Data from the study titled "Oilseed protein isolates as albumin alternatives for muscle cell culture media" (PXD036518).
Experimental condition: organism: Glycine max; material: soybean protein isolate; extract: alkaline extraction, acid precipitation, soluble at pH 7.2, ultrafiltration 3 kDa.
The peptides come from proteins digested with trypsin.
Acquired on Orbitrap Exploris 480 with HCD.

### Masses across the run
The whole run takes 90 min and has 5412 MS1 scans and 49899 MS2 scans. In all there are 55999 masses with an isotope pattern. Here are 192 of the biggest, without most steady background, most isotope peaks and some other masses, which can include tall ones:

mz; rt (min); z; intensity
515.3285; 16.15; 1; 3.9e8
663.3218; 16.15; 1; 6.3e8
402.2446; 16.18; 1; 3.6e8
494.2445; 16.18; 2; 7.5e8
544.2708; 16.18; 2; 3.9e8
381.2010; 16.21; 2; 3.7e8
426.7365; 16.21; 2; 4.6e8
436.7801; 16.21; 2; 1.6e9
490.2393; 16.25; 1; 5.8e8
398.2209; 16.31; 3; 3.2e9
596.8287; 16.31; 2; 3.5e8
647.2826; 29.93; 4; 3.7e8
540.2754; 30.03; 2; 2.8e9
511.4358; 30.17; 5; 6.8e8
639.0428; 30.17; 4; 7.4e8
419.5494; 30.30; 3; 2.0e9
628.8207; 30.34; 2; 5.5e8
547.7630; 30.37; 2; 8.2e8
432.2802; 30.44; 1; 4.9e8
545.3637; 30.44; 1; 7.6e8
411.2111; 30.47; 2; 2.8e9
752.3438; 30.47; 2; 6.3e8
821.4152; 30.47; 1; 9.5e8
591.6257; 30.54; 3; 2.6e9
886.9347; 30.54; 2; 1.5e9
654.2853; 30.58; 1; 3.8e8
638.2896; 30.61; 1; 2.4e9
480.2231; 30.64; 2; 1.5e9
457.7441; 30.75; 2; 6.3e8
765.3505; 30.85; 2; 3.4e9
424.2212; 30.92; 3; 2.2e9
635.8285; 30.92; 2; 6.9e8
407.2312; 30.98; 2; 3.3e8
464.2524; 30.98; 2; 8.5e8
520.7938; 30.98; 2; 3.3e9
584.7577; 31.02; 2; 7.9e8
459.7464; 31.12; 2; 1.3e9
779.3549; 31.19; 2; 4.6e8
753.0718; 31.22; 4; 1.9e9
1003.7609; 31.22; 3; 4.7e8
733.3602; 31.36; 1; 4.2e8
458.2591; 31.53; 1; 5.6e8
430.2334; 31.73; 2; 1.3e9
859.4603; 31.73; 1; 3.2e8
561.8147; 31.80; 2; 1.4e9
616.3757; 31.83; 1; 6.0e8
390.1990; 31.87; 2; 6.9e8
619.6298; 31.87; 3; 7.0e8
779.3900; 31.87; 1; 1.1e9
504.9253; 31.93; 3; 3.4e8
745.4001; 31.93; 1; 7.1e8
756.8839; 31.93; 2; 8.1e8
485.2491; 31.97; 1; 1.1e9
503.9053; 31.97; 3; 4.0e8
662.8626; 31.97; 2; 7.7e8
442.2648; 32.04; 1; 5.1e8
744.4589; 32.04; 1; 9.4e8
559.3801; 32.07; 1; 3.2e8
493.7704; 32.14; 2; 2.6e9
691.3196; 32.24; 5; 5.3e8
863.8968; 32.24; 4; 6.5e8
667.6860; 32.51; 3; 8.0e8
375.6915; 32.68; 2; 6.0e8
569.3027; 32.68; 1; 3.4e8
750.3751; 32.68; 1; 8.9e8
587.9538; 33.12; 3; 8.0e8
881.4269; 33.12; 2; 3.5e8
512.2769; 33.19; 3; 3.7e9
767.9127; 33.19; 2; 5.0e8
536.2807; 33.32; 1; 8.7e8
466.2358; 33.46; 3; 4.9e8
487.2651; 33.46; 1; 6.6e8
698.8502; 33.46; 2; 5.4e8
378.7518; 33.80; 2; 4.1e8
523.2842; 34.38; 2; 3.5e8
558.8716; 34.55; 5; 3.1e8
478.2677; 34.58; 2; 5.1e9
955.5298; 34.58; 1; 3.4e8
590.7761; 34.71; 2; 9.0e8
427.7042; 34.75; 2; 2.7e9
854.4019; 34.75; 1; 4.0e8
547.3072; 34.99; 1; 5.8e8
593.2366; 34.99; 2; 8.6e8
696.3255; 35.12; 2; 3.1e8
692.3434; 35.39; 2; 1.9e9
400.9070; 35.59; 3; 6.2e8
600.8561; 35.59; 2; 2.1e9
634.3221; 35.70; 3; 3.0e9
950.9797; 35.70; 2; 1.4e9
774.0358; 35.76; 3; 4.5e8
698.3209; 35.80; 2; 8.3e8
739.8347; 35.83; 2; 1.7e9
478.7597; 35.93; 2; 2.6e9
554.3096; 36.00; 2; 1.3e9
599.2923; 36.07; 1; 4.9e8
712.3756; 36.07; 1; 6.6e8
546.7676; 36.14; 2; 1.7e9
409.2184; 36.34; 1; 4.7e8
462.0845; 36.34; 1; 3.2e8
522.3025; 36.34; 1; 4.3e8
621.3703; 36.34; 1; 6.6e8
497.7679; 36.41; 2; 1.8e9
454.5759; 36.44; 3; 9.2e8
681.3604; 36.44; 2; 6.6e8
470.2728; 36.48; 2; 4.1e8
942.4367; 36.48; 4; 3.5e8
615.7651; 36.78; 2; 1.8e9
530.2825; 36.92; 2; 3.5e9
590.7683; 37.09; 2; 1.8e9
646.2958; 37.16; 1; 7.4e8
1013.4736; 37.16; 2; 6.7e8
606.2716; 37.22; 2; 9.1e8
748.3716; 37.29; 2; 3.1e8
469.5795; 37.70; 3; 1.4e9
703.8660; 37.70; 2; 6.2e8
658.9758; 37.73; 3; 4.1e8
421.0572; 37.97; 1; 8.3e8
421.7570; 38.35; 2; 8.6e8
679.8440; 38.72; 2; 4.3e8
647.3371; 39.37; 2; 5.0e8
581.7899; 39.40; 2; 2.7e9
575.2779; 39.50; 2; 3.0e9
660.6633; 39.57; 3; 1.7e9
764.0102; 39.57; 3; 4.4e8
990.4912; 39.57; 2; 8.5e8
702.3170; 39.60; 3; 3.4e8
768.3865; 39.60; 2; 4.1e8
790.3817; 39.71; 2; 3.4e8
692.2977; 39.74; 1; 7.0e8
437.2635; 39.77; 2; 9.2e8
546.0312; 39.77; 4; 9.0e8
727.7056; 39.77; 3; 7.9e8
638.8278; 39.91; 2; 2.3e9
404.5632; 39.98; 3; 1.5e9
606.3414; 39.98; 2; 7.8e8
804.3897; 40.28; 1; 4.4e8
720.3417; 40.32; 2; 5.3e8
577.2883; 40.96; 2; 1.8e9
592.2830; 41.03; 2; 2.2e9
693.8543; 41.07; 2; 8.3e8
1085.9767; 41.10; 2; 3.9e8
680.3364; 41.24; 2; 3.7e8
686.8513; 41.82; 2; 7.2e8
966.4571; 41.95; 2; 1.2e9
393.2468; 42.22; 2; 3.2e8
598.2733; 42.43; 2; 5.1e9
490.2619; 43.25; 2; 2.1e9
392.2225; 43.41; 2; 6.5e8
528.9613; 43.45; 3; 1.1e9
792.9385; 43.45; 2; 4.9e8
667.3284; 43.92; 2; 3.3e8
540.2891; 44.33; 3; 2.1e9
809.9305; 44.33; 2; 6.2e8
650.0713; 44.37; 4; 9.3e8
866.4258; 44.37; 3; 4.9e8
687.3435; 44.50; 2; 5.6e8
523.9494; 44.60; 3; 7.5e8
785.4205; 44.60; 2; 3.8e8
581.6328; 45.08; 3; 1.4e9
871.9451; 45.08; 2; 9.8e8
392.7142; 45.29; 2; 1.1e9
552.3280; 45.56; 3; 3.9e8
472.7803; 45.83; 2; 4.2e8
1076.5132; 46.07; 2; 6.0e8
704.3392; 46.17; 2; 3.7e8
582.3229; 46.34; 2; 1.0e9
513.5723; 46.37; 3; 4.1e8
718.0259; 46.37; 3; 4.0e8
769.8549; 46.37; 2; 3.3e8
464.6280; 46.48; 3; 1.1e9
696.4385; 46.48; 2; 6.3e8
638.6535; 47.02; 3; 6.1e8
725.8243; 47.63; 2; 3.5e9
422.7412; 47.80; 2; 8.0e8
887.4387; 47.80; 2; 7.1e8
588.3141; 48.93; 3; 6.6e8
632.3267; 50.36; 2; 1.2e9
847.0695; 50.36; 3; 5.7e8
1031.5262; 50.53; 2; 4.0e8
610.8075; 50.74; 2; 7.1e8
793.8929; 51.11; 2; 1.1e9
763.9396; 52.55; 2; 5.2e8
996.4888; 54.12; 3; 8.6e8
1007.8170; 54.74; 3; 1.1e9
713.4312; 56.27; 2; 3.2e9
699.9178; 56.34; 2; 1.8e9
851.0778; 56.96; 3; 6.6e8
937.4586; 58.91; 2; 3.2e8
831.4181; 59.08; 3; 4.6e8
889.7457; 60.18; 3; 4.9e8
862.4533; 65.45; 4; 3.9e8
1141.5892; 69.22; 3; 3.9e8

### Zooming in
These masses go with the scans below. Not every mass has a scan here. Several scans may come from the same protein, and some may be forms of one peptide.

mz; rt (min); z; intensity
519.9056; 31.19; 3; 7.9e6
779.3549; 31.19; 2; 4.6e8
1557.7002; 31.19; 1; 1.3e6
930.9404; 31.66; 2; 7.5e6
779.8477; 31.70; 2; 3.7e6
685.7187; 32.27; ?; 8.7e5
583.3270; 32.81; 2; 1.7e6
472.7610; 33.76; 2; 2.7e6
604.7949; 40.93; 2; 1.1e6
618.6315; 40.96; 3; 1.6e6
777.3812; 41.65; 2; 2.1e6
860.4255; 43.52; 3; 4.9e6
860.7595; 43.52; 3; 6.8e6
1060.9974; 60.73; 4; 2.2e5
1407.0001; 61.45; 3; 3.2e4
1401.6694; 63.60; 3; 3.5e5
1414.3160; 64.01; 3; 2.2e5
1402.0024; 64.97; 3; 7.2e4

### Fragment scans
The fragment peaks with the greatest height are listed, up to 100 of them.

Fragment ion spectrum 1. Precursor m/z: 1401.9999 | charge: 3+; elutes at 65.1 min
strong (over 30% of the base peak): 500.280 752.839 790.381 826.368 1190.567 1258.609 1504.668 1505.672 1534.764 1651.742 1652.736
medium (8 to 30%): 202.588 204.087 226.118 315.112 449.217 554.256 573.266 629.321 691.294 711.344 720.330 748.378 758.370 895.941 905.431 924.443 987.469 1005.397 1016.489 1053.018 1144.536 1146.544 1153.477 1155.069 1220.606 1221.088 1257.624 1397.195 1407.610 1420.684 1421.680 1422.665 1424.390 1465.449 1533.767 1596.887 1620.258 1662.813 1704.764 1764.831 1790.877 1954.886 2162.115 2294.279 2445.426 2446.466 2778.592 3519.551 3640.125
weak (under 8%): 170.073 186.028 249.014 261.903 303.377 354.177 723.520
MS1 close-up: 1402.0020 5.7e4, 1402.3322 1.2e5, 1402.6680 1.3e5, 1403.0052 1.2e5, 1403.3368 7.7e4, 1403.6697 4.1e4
Ranking:
- RPSYTN(+0.98)APQEIYIQQGSGIFGMIFPGC(+57.02)PSTFEEPQQK (0.55)
- RPSYTNAPQ(+0.98)EIYIQQGSGIFGMIFPGC(+57.02)PSTFEEPQQK (0.35)
Same sequence; the site is what is uncertain.
Source protein: Glycinin G3 (GY3, P11828)
Identified fragments for the leading candidate: int PQ (226.118), int PGC(+57.02) (315.112), int PQQ (354.177), y(4) (500.280), b(10)(2+) (573.266), y(5) (629.321), int PSTFEE (691.294), b(12)(2+) (711.344), b(6) (720.330), y(13)(2+) (752.839), y(6) (758.370), y(14)(2+) (826.368), b(15)(2+) (895.941), y(7) (905.431), b(16)(2+) (924.443), b(18)-18(2+) (987.469), b(9) (1016.489), b(19)(2+) (1053.018), b(21)-17(2+) (1146.544), b(21)(2+) (1155.069), y(10) (1190.567), b(22)(2+) (1220.606), b(11) (1258.609), y(12) (1407.610), b(12) (1421.680), y(13) (1504.668), y(13) iso1 (1505.672), b(13) (1534.764), y(14) (1651.742), y(14) iso1 (1652.736), b(14) (1662.813), y(15) (1764.831), b(15) (1790.877)

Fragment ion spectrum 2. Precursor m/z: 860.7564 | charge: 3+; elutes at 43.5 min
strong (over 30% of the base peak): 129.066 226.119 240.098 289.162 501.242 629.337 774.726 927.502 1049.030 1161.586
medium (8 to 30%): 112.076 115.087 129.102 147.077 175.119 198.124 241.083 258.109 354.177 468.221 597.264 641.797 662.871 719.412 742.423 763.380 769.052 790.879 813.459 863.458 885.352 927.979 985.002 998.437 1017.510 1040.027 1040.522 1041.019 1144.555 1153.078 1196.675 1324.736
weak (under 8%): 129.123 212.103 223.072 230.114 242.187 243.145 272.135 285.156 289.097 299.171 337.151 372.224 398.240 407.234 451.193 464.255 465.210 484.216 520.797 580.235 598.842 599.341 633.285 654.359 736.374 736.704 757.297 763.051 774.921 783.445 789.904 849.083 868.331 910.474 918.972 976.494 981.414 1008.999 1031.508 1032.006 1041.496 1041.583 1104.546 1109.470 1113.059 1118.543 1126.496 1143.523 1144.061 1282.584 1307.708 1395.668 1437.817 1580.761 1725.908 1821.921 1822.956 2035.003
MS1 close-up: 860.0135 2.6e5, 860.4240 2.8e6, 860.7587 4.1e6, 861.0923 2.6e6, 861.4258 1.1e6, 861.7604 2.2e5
Ranking:
- EQPQQNEC(+57.02)QIQRLNALKPDNR selected as M+1 (0.90)
Source protein: Glycinin G3 (GY3, P11828)
Identified fragments: y(1) (175.119), int QP-28 (198.124), int QP (226.119), a(2) (230.114), b(2)-18 (240.098), b(2)-17 (241.083), int LK (242.187), b(2) (258.109), y(2)-17 (272.135), int C(+57.02)Q (289.097), y(2) (289.162), int LNA (299.171), b(3)-18 (337.151), int QPQ (354.177), y(7)(2+) (407.234), y(8)(2+) (464.255), b(4)-18 (465.210), int PQQN (468.221), y(4)-17 (484.216), y(4) (501.242), y(9)(2+) (520.797), int PQQNE (597.264), y(10)(2+) (598.842), y(10)(2+) iso1 (599.341), y(5) (629.337), y(11)-17(2+) (654.359), y(11)(2+) (662.871), y(12)(2+) (719.412), y(6) (742.423), y(19)(3+) (774.726), y(13)-17(2+) (774.921), y(13)(2+) (783.445), y(7) (813.459), y(14)(2+) (863.458), y(8)-17 (910.474), y(15)-18(2+) (918.972), y(8) (927.502), y(15)(2+) (927.979), y(16)-17(2+) (976.494), y(16)(2+) (985.002), b(17)-17(2+) (1031.508), b(17)-17(2+) iso1 (1032.006), b(17)(2+) (1040.027), y(17)-17(2+) (1040.522), y(17)-17(2+) iso1 (1041.019), y(17)(2+) (1049.030), y(18)-17(2+) (1104.546), y(18)(2+) (1113.059), y(19)-17(2+) (1153.078), y(19)(2+) (1161.586), y(10) (1196.675), y(11)-17 (1307.708), y(11) (1324.736), y(12) (1437.817), y(14) (1725.908)

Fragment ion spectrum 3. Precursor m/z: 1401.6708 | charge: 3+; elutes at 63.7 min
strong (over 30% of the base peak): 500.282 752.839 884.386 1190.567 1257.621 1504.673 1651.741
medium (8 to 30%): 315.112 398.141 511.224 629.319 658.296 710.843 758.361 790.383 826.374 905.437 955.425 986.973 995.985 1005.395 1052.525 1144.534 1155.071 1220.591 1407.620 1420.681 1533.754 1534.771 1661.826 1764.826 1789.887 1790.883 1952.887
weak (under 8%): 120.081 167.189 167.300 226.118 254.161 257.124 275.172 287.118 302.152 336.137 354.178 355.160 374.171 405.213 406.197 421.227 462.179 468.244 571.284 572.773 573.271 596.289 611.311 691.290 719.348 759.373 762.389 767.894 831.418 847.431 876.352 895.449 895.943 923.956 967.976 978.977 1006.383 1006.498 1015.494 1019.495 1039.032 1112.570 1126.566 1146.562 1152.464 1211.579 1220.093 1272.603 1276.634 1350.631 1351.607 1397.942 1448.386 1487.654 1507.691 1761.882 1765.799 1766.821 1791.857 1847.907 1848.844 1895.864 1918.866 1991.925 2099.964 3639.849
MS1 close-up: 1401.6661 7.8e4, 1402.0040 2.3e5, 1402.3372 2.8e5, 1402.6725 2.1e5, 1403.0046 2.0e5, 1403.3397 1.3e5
Ranking:
- RPSYTNAPQEIYIQQGSGIFGMIFPGC(+57.02)PSTFEEPQQK (0.99)
Source protein: Glycinin G3 (GY3, P11828)
Identified fragments: imm F (120.081), int PQ (226.118), b(2) (254.161), int QQ (257.124), y(2) (275.172), int GMI (302.152), int PGC(+57.02) (315.112), int FGM (336.137), int PQQ (354.178), int PQE (355.160), int YIQ (405.213), int EIY (406.197), int FPGC(+57.02) (462.179), int PQEI (468.244), y(4) (500.282), b(10)(2+) (572.773), b(10)(2+) iso1 (573.271), y(5)-18 (611.311), y(5) (629.319), int PSTFEE (691.290), b(12)(2+) (710.843), b(6) (719.348), y(13)(2+) (752.839), y(6) (758.361), a(7) (762.389), b(7) (790.383), y(14)(2+) (826.374), b(14)(2+) (831.418), b(15)(2+) (895.449), b(15)(2+) iso1 (895.943), y(7) (905.437), b(16)(2+) (923.956), b(18)-18(2+) (986.973), b(18)(2+) (995.985), b(9) (1015.494), b(19)(2+) (1052.525), b(10) (1144.534), y(10) (1190.567), b(22)-17(2+) (1211.579), b(22)(2+) (1220.093), b(22)(2+) iso1 (1220.591), b(11) (1257.621), b(23)(2+) (1276.634), y(12) (1407.620), b(12) (1420.681), y(13)-17 (1487.654), y(13) (1504.673), y(14) (1651.741), b(14) (1661.826), a(15) (1761.882), y(15) (1764.826), b(15) (1789.887), b(15) iso1 (1790.883), y(16) (1895.864), y(17) (1952.887), y(18) (2099.964)

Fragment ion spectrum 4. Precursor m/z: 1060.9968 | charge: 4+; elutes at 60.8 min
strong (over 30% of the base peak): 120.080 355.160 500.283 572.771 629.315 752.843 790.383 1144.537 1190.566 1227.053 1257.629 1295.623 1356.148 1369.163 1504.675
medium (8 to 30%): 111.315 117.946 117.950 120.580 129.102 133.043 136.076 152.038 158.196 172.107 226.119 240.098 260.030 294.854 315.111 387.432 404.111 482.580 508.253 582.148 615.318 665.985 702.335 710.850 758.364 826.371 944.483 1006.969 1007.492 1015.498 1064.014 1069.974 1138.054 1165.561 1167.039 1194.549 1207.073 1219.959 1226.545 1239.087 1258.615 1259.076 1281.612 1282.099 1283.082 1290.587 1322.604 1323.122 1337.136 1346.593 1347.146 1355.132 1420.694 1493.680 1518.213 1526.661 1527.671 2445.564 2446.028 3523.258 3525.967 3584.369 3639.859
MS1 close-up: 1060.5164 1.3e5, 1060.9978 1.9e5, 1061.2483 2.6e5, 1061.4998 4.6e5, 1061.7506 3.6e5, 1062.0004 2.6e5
Ranking: unknown

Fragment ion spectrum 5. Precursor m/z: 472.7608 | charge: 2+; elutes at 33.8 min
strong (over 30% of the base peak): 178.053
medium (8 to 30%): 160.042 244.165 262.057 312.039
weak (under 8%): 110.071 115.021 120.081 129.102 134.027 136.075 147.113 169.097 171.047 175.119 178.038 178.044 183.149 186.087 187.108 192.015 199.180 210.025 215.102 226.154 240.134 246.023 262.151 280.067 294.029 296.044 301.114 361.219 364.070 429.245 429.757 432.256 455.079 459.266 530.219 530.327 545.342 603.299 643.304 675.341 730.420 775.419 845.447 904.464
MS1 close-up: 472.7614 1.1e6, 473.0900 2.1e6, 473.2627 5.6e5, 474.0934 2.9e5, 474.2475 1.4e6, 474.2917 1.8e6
Ranking:
- VDGQLAVSR (0.90)
Source protein: protein-serine/threonine phosphatase (LOC100789914, K7KWZ7)
Identified fragments: y(1) (175.119), a(2) (187.108), b(2) (215.102), y(2) (262.151), y(3) (361.219), y(4) (432.256), y(5) (545.342), y(7) (730.420), y(8) (845.447)

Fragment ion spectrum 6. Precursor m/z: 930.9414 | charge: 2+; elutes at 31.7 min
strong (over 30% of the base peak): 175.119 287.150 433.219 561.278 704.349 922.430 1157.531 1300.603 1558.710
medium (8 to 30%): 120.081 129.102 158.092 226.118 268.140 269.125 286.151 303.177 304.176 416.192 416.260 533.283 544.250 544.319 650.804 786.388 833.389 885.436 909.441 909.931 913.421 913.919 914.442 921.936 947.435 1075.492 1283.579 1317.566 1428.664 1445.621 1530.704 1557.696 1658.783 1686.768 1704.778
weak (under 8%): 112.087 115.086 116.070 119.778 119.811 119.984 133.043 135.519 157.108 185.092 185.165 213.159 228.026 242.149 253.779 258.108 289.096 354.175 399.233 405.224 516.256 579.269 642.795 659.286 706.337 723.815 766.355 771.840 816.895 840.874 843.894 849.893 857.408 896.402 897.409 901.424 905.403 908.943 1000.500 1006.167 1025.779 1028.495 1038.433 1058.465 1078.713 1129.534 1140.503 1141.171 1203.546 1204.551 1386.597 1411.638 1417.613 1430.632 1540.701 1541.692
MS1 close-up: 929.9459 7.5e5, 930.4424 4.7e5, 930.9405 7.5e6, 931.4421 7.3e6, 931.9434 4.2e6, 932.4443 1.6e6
Ranking:
- FREQPQQNEC(+57.02)QIQR (0.99)
Source protein: Glycinin G3 (GY3, P11828)
Identified fragments: imm R-17 (112.087), imm F (120.081), imm C(cam) (133.043), y(1)-18 (157.108), y(1)-17 (158.092), y(1) (175.119), int QP (226.118), int QI (242.149), int EQ (258.108), y(2)-17 (286.151), b(2)-17 (287.150), int C(+57.02)Q (289.096), y(2) (303.177), b(2) (304.176), int QPQ (354.175), y(3)-17 (399.233), a(3) (405.224), b(3)-17 (416.192), y(3) (416.260), b(3) (433.219), a(4) (533.283), b(4)-17 (544.250), y(4) (544.319), b(4) (561.278), b(9)(2+) (579.269), y(10)(2+) (650.804), b(10)(2+) (659.286), y(5) (704.349), b(6) (786.388), y(6) (833.389), y(13)(2+) (857.408), b(7) (914.442), precursor-18(2+) (921.936), precursor-17(2+) (922.430), y(7) (947.435), a(8) (1000.500), b(8) (1028.495), y(8)-17 (1058.465), y(8) (1075.492), a(9) (1129.534), b(9)-17 (1140.503), b(9) (1157.531), y(9) (1203.546), y(9) iso1 (1204.551), y(10)-17 (1283.579), y(10) (1300.603), b(10) (1317.566), y(11)-17 (1411.638), y(11) (1428.664), b(11) (1445.621), a(12) (1530.704), b(12)-18 (1540.701), b(12)-17 (1541.692), y(12) (1557.696), b(12) (1558.710), b(13) (1686.768)

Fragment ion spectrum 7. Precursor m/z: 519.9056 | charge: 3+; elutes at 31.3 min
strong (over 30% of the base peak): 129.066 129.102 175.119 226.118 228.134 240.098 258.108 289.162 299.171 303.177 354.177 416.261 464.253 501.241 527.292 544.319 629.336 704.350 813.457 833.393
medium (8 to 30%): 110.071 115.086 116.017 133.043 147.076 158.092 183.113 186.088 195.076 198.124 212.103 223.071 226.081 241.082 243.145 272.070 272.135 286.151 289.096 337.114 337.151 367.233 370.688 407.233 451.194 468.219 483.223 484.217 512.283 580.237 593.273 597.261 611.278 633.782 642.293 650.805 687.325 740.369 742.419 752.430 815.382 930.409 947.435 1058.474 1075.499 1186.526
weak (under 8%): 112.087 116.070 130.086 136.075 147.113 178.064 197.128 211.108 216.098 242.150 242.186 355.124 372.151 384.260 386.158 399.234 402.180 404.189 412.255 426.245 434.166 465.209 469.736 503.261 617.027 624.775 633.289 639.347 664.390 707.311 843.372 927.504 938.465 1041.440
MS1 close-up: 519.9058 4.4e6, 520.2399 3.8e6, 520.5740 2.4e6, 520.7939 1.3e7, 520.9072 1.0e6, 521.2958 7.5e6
Compared with scan 6, the neutral mass is about 303.17 Da lighter. Shared peaks include that scan's y(2), y(3), y(4), y(5), y(6), y(7), y(8) and y(10)(2+). Moved by the same mass: that scan's b(4) to 258.108 (b(2) here), b(6) to 483.223 (b(4) here), b(7) to 611.278 (b(5) here).
Ranking:
- EQPQQNEC(+57.02)QIQR (0.99)
Source protein: Glycinin G3 (GY3, P11828)
Identified fragments: imm R-17 (112.087), imm C(cam) (133.043), y(1)-17 (158.092), y(1) (175.119), b(2)-18 (240.098), b(2)-17 (241.082), b(2) (258.108), y(2)-17 (286.151), y(2) (303.177), b(3)-18 (337.151), int QPQ (354.177), int QNE (372.151), y(3)-17 (399.234), int C(+57.02)QI (402.180), y(3) (416.261), b(4)-18 (465.209), int PQQN (468.219), b(4) (483.223), y(4)-17 (527.292), y(4) (544.319), b(5)-18 (593.273), int PQQNE (597.261), b(5) (611.278), y(10)-17(2+) (642.293), y(10)(2+) (650.805), y(5)-17 (687.325), y(5) (704.350), b(6)-18 (707.311), y(6)-18 (815.382), y(6) (833.393), y(7)-17 (930.409), y(7) (947.435), y(8)-17 (1058.474), y(8) (1075.499), y(9)-17 (1186.526)
Likely co-fragmented peptide: LNALKPDNR/2 at m/z 520.79, with b(2) (228.134), y(2) (289.162), b(3) (299.171), y(3) (404.189), b(4) (412.255), y(4) (501.241), y(5) (629.336), y(6) (742.419), b(7) (752.430), y(7) (813.457), y(8) (927.504)

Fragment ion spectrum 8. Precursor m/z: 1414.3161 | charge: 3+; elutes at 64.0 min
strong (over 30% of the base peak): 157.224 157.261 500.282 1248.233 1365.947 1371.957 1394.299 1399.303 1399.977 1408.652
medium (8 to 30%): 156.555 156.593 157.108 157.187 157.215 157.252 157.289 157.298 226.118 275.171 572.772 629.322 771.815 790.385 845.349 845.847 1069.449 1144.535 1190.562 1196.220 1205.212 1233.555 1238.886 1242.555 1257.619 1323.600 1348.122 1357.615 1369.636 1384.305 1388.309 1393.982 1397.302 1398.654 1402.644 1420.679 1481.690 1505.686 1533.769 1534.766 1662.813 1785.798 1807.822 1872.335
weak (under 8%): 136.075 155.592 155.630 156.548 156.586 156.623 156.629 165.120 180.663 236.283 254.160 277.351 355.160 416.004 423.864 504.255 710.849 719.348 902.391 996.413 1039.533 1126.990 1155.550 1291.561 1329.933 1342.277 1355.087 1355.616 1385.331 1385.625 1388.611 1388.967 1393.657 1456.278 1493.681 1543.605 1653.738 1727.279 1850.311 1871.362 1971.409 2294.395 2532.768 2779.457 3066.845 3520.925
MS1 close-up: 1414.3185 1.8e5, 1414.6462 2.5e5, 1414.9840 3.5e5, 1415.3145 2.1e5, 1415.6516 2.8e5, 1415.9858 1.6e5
Ranking:
- RPSYTNAPQEIYIQQGSGIFGMIFPGC(+57.02)PSTFEEPQQK and a calcium ion in place of two protons (+37.947 Da), position not fixed by the fragments (0.40)
Source protein: Glycinin G3 (GY3, P11828), if the peptide is right
Identified fragments: imm Y (136.075), b(2) (254.160), y(2) (275.171), int PQE (355.160), y(4) (500.282), b(4) (504.255), b(10)(2+) (572.772), y(5) (629.322), b(12)(2+) (710.849), b(6) (719.348), y(13)(2+) (771.815), b(7) (790.385), y(14)(2+) (845.349), y(14)(2+) iso1 (845.847), y(18)(2+) (1069.449), b(10) (1144.535), b(11) (1257.619), y(35)(3+) (1329.933), precursor-17(3+) (1408.652), b(12) (1420.679), b(13) (1533.769), b(13) iso1 (1534.766), b(33)(2+) (1871.362)

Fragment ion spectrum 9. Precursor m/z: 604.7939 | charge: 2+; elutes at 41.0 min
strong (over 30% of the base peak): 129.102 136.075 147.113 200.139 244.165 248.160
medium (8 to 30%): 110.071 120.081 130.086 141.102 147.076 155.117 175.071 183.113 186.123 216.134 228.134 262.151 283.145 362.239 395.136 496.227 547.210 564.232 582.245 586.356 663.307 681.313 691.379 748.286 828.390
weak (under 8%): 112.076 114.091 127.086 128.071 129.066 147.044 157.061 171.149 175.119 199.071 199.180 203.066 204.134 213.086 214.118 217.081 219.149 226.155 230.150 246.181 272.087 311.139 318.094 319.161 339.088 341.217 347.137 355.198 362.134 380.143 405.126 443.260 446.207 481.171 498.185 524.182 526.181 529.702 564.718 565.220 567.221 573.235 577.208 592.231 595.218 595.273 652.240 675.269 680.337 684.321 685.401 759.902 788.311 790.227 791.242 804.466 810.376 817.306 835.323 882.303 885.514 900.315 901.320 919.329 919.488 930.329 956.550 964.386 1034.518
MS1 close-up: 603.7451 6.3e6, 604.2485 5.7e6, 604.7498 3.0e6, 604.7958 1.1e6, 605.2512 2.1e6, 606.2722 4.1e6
Ranking:
- SSDDISC(+57.02)VVVK (0.90)
Source protein: protein-serine/threonine phosphatase (LOC100789914, K7KWZ7)
Identified fragments: y(1)-18 (129.102), y(1)-17 (130.086), a(2) (147.076), y(1) (147.113), b(2)-18 (157.061), b(2) (175.071), y(2) (246.181), b(3)-18 (272.087), b(4) (405.126), y(6) (691.379), y(7) (804.466), y(8) (919.488), y(9) (1034.518)

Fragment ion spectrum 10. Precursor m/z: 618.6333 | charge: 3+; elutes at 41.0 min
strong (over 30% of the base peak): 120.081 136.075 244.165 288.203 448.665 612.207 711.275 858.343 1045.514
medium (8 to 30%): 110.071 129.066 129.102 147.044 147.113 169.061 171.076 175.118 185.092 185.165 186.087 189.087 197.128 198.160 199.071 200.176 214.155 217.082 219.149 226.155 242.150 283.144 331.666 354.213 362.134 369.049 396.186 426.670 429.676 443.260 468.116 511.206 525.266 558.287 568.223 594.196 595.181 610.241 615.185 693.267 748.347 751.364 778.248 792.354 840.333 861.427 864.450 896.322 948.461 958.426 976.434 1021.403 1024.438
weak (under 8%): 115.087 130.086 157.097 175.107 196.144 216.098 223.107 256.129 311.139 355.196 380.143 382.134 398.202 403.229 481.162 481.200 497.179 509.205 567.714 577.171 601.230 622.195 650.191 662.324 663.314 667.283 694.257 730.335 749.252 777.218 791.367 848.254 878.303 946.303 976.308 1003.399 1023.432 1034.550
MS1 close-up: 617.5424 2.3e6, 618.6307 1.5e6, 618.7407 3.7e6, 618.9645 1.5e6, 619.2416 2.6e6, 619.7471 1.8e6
Ranking:
- QLSVDHEPSIESEDIR (0.99)
Source protein: protein-serine/threonine phosphatase (LOC100789914, K7KWZ7)
Identified fragments: imm H (110.071), y(1) (175.118), a(2) (214.155), b(2) (242.150), y(2) (288.203), b(6)-18(2+) (331.666), b(7)-18(2+) (396.186), y(3) (403.229), b(5)-18 (525.266), b(6)-18 (662.324), b(6)-17 (663.314), y(6)-18 (730.335), y(6) (748.347), b(7)-18 (791.367), b(7)-17 (792.354), y(7) (861.427), y(8) (948.461), b(9)-17 (976.434), y(9) (1045.514)

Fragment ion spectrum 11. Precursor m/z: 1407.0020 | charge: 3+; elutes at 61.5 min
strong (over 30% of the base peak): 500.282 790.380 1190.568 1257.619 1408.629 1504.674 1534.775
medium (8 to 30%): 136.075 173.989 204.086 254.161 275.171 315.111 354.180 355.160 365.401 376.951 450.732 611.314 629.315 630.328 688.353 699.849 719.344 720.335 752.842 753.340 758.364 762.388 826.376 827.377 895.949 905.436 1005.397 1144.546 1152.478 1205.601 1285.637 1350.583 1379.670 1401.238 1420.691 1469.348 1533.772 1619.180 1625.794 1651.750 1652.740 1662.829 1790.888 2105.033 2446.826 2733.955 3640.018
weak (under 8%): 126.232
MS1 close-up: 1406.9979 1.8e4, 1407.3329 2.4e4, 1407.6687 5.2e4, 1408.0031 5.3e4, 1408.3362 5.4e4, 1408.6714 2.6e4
Against scan 3, the neutral mass is about 15.99 Da heavier. Recurring here: scan 3's y(5), y(6), y(7), y(10), y(13), y(13)(2+), y(14) and y(14)(2+).
Ranking:
- RPSYTNAPQEIYIQQGSGIFGM(+15.99)IFPGC(+57.02)PSTFEEPQQK (0.90)
Source protein: Glycinin G3 (GY3, P11828)
Identified fragments: imm Y (136.075), b(2) (254.161), y(2) (275.171), int PGC(+57.02) (315.111), int PQQ (354.180), int PQE (355.160), y(4) (500.282), y(5)-18 (611.314), y(5) (629.315), b(6) (719.344), y(13)(2+) (752.842), y(13)(2+) iso1 (753.340), y(6) (758.364), a(7) (762.388), b(7) (790.380), y(14)(2+) (826.376), y(7) (905.436), b(10) (1144.546), y(10) (1190.568), b(11) (1257.619), y(11) (1350.583), b(12) (1420.691), y(13) (1504.674), b(13) (1533.772), y(14) (1651.750)

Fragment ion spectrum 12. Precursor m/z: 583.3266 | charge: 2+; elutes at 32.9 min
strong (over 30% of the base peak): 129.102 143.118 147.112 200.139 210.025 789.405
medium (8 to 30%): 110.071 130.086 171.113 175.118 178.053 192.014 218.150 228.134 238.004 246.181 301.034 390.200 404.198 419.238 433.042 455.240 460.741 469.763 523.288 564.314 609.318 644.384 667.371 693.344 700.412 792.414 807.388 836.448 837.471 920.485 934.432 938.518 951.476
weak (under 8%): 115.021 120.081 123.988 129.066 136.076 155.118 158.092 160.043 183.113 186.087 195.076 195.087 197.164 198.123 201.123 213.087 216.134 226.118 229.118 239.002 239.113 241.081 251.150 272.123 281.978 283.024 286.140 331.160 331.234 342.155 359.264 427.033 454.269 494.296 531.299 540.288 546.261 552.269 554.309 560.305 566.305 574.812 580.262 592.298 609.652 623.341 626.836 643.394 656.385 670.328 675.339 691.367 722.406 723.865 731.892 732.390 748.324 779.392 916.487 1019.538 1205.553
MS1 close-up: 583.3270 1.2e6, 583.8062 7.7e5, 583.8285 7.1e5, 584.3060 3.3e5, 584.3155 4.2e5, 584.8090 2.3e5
Ranking:
- NITHGFHLVK (0.99)
Source protein: protein-serine/threonine phosphatase (LOC100789914, K7KWZ7)
Identified fragments: imm H (110.071), imm F (120.081), y(1)-18 (129.102), y(1)-17 (130.086), y(1) (147.112), a(2) (200.139), b(2) (228.134), y(2) (246.181), int HGF (342.155), y(3) (359.264), b(7)(2+) (404.198), y(7)(2+) (419.238), int GFHL (455.240), b(8)(2+) (460.741), y(8)(2+) (469.763), precursor-17(2+) (574.812), y(5) (643.394), b(6) (670.328), y(6) (700.412), a(7) (779.392), b(7) (807.388), y(7) (837.471), y(8) (938.518), b(9) (1019.538)

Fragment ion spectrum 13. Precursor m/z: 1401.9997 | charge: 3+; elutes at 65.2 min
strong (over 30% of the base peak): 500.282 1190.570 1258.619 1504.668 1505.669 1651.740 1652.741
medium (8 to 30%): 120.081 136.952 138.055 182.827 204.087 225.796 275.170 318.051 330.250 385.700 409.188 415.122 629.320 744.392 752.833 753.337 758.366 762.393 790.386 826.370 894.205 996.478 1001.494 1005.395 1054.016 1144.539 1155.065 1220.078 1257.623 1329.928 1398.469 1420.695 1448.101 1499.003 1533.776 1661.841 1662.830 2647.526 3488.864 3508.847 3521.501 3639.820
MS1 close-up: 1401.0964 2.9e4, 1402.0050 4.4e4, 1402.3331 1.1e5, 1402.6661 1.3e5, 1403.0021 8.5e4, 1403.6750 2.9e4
Ranking:
- RPSYTNAPQEIYIQQGSGIFGMIFPGC(+57.02)PSTFEEPQQK selected as M+1 (0.35)
- RPSYTNAPQEIYIQ(+0.98)QGSGIFGMIFPGC(+57.02)PSTFEEPQQK (0.25)
- RPSYTNAPQEIYIQQ(+0.98)GSGIFGMIFPGC(+57.02)PSTFEEPQQK (0.25)
Source protein: Glycinin G3 (GY3, P11828)
Identified fragments for the leading candidate: imm F (120.081), y(2) (275.170), y(4) (500.282), y(5) (629.320), int PQEIYI (744.392), y(13)(2+) (752.833), y(13)(2+) iso1 (753.337), y(6) (758.366), a(7) (762.393), b(7) (790.386), y(14)(2+) (826.370), b(10) (1144.539), y(10) (1190.570), b(22)(2+) (1220.078), b(11) (1257.623), b(11) iso1 (1258.619), b(12) (1420.695), y(13) (1504.668), y(13) iso1 (1505.669), b(13) (1533.776), y(14) (1651.740), y(14) iso1 (1652.741), b(14) (1661.841), b(14) iso1 (1662.830)

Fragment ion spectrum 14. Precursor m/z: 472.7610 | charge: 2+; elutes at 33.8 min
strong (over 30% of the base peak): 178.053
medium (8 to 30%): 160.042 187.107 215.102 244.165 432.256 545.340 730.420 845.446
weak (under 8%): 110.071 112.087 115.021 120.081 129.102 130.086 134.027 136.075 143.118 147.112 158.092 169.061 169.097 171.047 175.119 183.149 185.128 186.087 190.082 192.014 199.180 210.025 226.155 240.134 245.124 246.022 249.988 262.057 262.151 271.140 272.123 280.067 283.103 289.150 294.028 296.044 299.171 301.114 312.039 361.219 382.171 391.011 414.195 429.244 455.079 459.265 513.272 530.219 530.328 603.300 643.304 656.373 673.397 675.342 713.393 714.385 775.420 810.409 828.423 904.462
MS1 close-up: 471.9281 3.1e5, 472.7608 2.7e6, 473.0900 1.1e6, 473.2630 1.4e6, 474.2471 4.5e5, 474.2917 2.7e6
The same precursor as scan 5 and at about the same time. The peaks in common include scan 5's b(2), y(1), y(2), y(3), y(4), y(5), y(7) and y(8).
Ranking:
- VDGQLAVSR (0.99)
Source protein: protein-serine/threonine phosphatase (LOC100789914, K7KWZ7)
Identified fragments: imm R-17 (112.087), y(1)-17 (158.092), y(1) (175.119), a(2) (187.107), b(2) (215.102), y(2)-17 (245.124), y(2) (262.151), b(3) (272.123), int GQL (299.171), int DGQ (301.114), y(3) (361.219), b(4)-18 (382.171), int DGQL (414.195), y(4) (432.256), y(5) (545.340), y(6)-17 (656.373), y(6) (673.397), y(7)-17 (713.393), y(7) (730.420), y(8)-17 (828.423), y(8) (845.446)

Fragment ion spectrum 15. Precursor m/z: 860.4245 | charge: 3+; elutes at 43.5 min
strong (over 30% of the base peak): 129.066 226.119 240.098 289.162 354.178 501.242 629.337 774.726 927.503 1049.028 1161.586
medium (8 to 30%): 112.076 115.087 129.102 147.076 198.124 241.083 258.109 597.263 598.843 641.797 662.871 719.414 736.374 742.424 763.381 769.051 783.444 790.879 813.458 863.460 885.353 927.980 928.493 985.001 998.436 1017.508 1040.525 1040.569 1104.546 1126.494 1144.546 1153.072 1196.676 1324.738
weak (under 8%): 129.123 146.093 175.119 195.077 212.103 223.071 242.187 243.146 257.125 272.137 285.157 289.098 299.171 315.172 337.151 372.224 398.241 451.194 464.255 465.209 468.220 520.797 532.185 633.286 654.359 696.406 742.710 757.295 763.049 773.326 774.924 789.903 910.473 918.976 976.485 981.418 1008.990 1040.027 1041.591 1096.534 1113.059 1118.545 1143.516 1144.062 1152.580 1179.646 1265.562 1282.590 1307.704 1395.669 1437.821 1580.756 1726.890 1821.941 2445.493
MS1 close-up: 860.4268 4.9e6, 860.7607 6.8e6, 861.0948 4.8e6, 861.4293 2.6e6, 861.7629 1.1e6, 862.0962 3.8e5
Relative to scan 7, this peptide measures about 1021.56 Da heavier. Shared peaks include scan 7's b(2) and y(1). Moved by the same mass, divided by the ion's charge: scan 7's y(2) to 1324.738 (y(11) here), y(3) to 1437.821 (y(12) here), y(10)(2+) to 1161.586 (y(19)(2+) here).
Ranking:
- EQPQQNEC(+57.02)QIQRLNALKPDNR (0.99)
Source protein: Glycinin G3 (GY3, P11828)
Identified fragments: y(1) (175.119), int QP-28 (198.124), int QP (226.119), b(2)-18 (240.098), b(2)-17 (241.083), int LK (242.187), int QQ (257.125), b(2) (258.109), y(2)-17 (272.137), int C(+57.02)Q (289.098), y(2) (289.162), int LNA (299.171), y(5)(2+) (315.172), b(3)-18 (337.151), int QPQ (354.178), y(8)(2+) (464.255), b(4)-18 (465.209), int PQQN (468.220), y(4) (501.242), y(9)(2+) (520.797), int PQQNE (597.263), y(10)(2+) (598.843), y(5) (629.337), y(11)-17(2+) (654.359), y(11)(2+) (662.871), y(12)(2+) (719.414), y(6) (742.424), int PQQNEC(+57.02) (757.295), y(19)(3+) (774.726), y(13)-17(2+) (774.924), y(13)(2+) (783.444), y(7) (813.458), y(14)(2+) (863.460), y(8)-17 (910.473), y(15)-18(2+) (918.976), y(8) (927.503), y(15)(2+) (927.980), y(16)-17(2+) (976.485), y(16)(2+) (985.001), b(17)(2+) (1040.027), y(17)-17(2+) (1040.525), y(9) (1040.569), y(17)(2+) (1049.028), y(18)-17(2+) (1104.546), y(18)(2+) (1113.059), y(19)-18(2+) (1152.580), y(19)-17(2+) (1153.072), y(19)(2+) (1161.586), y(10)-17 (1179.646), y(10) (1196.676), y(11)-17 (1307.704), y(11) (1324.738), y(12) (1437.821)

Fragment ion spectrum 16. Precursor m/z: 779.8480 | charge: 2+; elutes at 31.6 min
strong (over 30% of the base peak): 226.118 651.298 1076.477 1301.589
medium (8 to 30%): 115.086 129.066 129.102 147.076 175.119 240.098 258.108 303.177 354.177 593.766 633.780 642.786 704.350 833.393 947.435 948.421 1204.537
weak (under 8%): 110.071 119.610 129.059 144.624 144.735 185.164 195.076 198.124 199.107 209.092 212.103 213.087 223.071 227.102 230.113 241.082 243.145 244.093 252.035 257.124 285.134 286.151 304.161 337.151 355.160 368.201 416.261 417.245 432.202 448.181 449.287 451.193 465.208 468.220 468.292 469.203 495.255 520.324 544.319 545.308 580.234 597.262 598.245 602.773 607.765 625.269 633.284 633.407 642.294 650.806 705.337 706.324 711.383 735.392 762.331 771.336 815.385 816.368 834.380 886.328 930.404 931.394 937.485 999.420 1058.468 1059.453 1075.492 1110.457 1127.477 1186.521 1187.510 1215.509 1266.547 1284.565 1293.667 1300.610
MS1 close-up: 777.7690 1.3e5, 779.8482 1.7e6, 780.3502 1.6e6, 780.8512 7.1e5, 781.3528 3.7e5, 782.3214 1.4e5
Compared with scan 7, this peptide measures about 0.99 Da heavier. Recurring here: scan 7's b(2), y(1), y(2), y(3), y(4), y(5) and y(6). Moved by the same mass, divided by the ion's charge: that scan's y(7) to 948.421, y(8) to 1076.477, y(10)(2+) to 651.298.
Ranking:
- EQPQQN(+0.98)EC(+57.02)QIQR (0.95)
Source protein: Glycinin G3 (GY3, P11828)
Identified fragments: y(1) (175.119), int QP-28 (198.124), int QP (226.118), a(2) (230.113), b(2)-18 (240.098), b(2)-17 (241.082), int QN(+0.98) (244.093), int QQ (257.124), b(2) (258.108), y(2)-17 (286.151), y(2) (303.177), b(3)-18 (337.151), int QPQ (354.177), b(3) (355.160), y(3) (416.261), b(4)-18 (465.208), int PQQN(+0.98) (469.203), y(4) (544.319), y(9)-18(2+) (593.766), int PQQN(+0.98)E (598.245), y(9)(2+) (602.773), y(10)-18(2+) (642.294), y(10)-17(2+) (642.786), y(10)(2+) (651.298), y(5) (704.350), y(11)-18(2+) (706.324), precursor-17(2+) (771.336), y(6)-18 (815.385), y(6)-17 (816.368), y(6) (833.393), y(7)-18 (930.404), y(7)-17 (931.394), y(7) (948.421), y(8)-18 (1058.468), y(8)-17 (1059.453), y(8) (1076.477), y(9)-18 (1186.521), y(9)-17 (1187.510), y(9) (1204.537), y(10)-17 (1284.565), y(10) (1301.589)

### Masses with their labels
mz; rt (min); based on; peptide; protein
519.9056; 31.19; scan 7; EQPQQNEC(+57.02)QIQR; GY3
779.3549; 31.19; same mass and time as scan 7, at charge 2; EQPQQNEC(+57.02)QIQR; GY3
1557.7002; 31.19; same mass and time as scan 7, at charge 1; EQPQQNEC(+57.02)QIQR; GY3
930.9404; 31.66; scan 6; FREQPQQNEC(+57.02)QIQR; GY3
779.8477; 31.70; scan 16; EQPQQN(+0.98)EC(+57.02)QIQR; GY3
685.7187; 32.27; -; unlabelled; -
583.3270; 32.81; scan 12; NITHGFHLVK; protein-serine/threonine phosphatase (K7KWZ7)
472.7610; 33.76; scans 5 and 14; VDGQLAVSR; protein-serine/threonine phosphatase (K7KWZ7)
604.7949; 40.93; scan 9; SSDDISC(+57.02)VVVK; protein-serine/threonine phosphatase (K7KWZ7)
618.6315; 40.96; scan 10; QLSVDHEPSIESEDIR; protein-serine/threonine phosphatase (K7KWZ7)
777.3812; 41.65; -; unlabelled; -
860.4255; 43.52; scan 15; EQPQQNEC(+57.02)QIQRLNALKPDNR; GY3
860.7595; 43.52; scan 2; EQPQQNEC(+57.02)QIQRLNALKPDNR selected as M+1; GY3
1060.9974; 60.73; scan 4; unlabelled; -
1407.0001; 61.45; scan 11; RPSYTNAPQEIYIQQGSGIFGM(+15.99)IFPGC(+57.02)PSTFEEPQQK; GY3
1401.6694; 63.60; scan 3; RPSYTNAPQEIYIQQGSGIFGMIFPGC(+57.02)PSTFEEPQQK; GY3
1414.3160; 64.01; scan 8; RPSYTNAPQEIYIQQGSGIFGMIFPGC(+57.02)PSTFEEPQQK and a calcium ion in place of two protons (+37.947 Da), position not fixed by the fragments (only a guess); GY3, if the peptide is right
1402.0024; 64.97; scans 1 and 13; RPSYTN(+0.98)APQEIYIQQGSGIFGMIFPGC(+57.02)PSTFEEPQQK (site uncertain); GY3

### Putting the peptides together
- Scans 1, 2, 3, 6, 7, 11, 13, 15 and 16: 4 peptides of Glycinin G3 (GY3, P11828). These scans cover residues 22-44 and 81-117 of its 481 residues. Scan 8 may belong here too.
- Scans 5, 9, 10, 12 and 14: 4 peptides of protein-serine/threonine phosphatase (LOC100789914, K7KWZ7). These scans cover residues 32-41, 160-175, 191-199 and 270-280 of its 282 residues.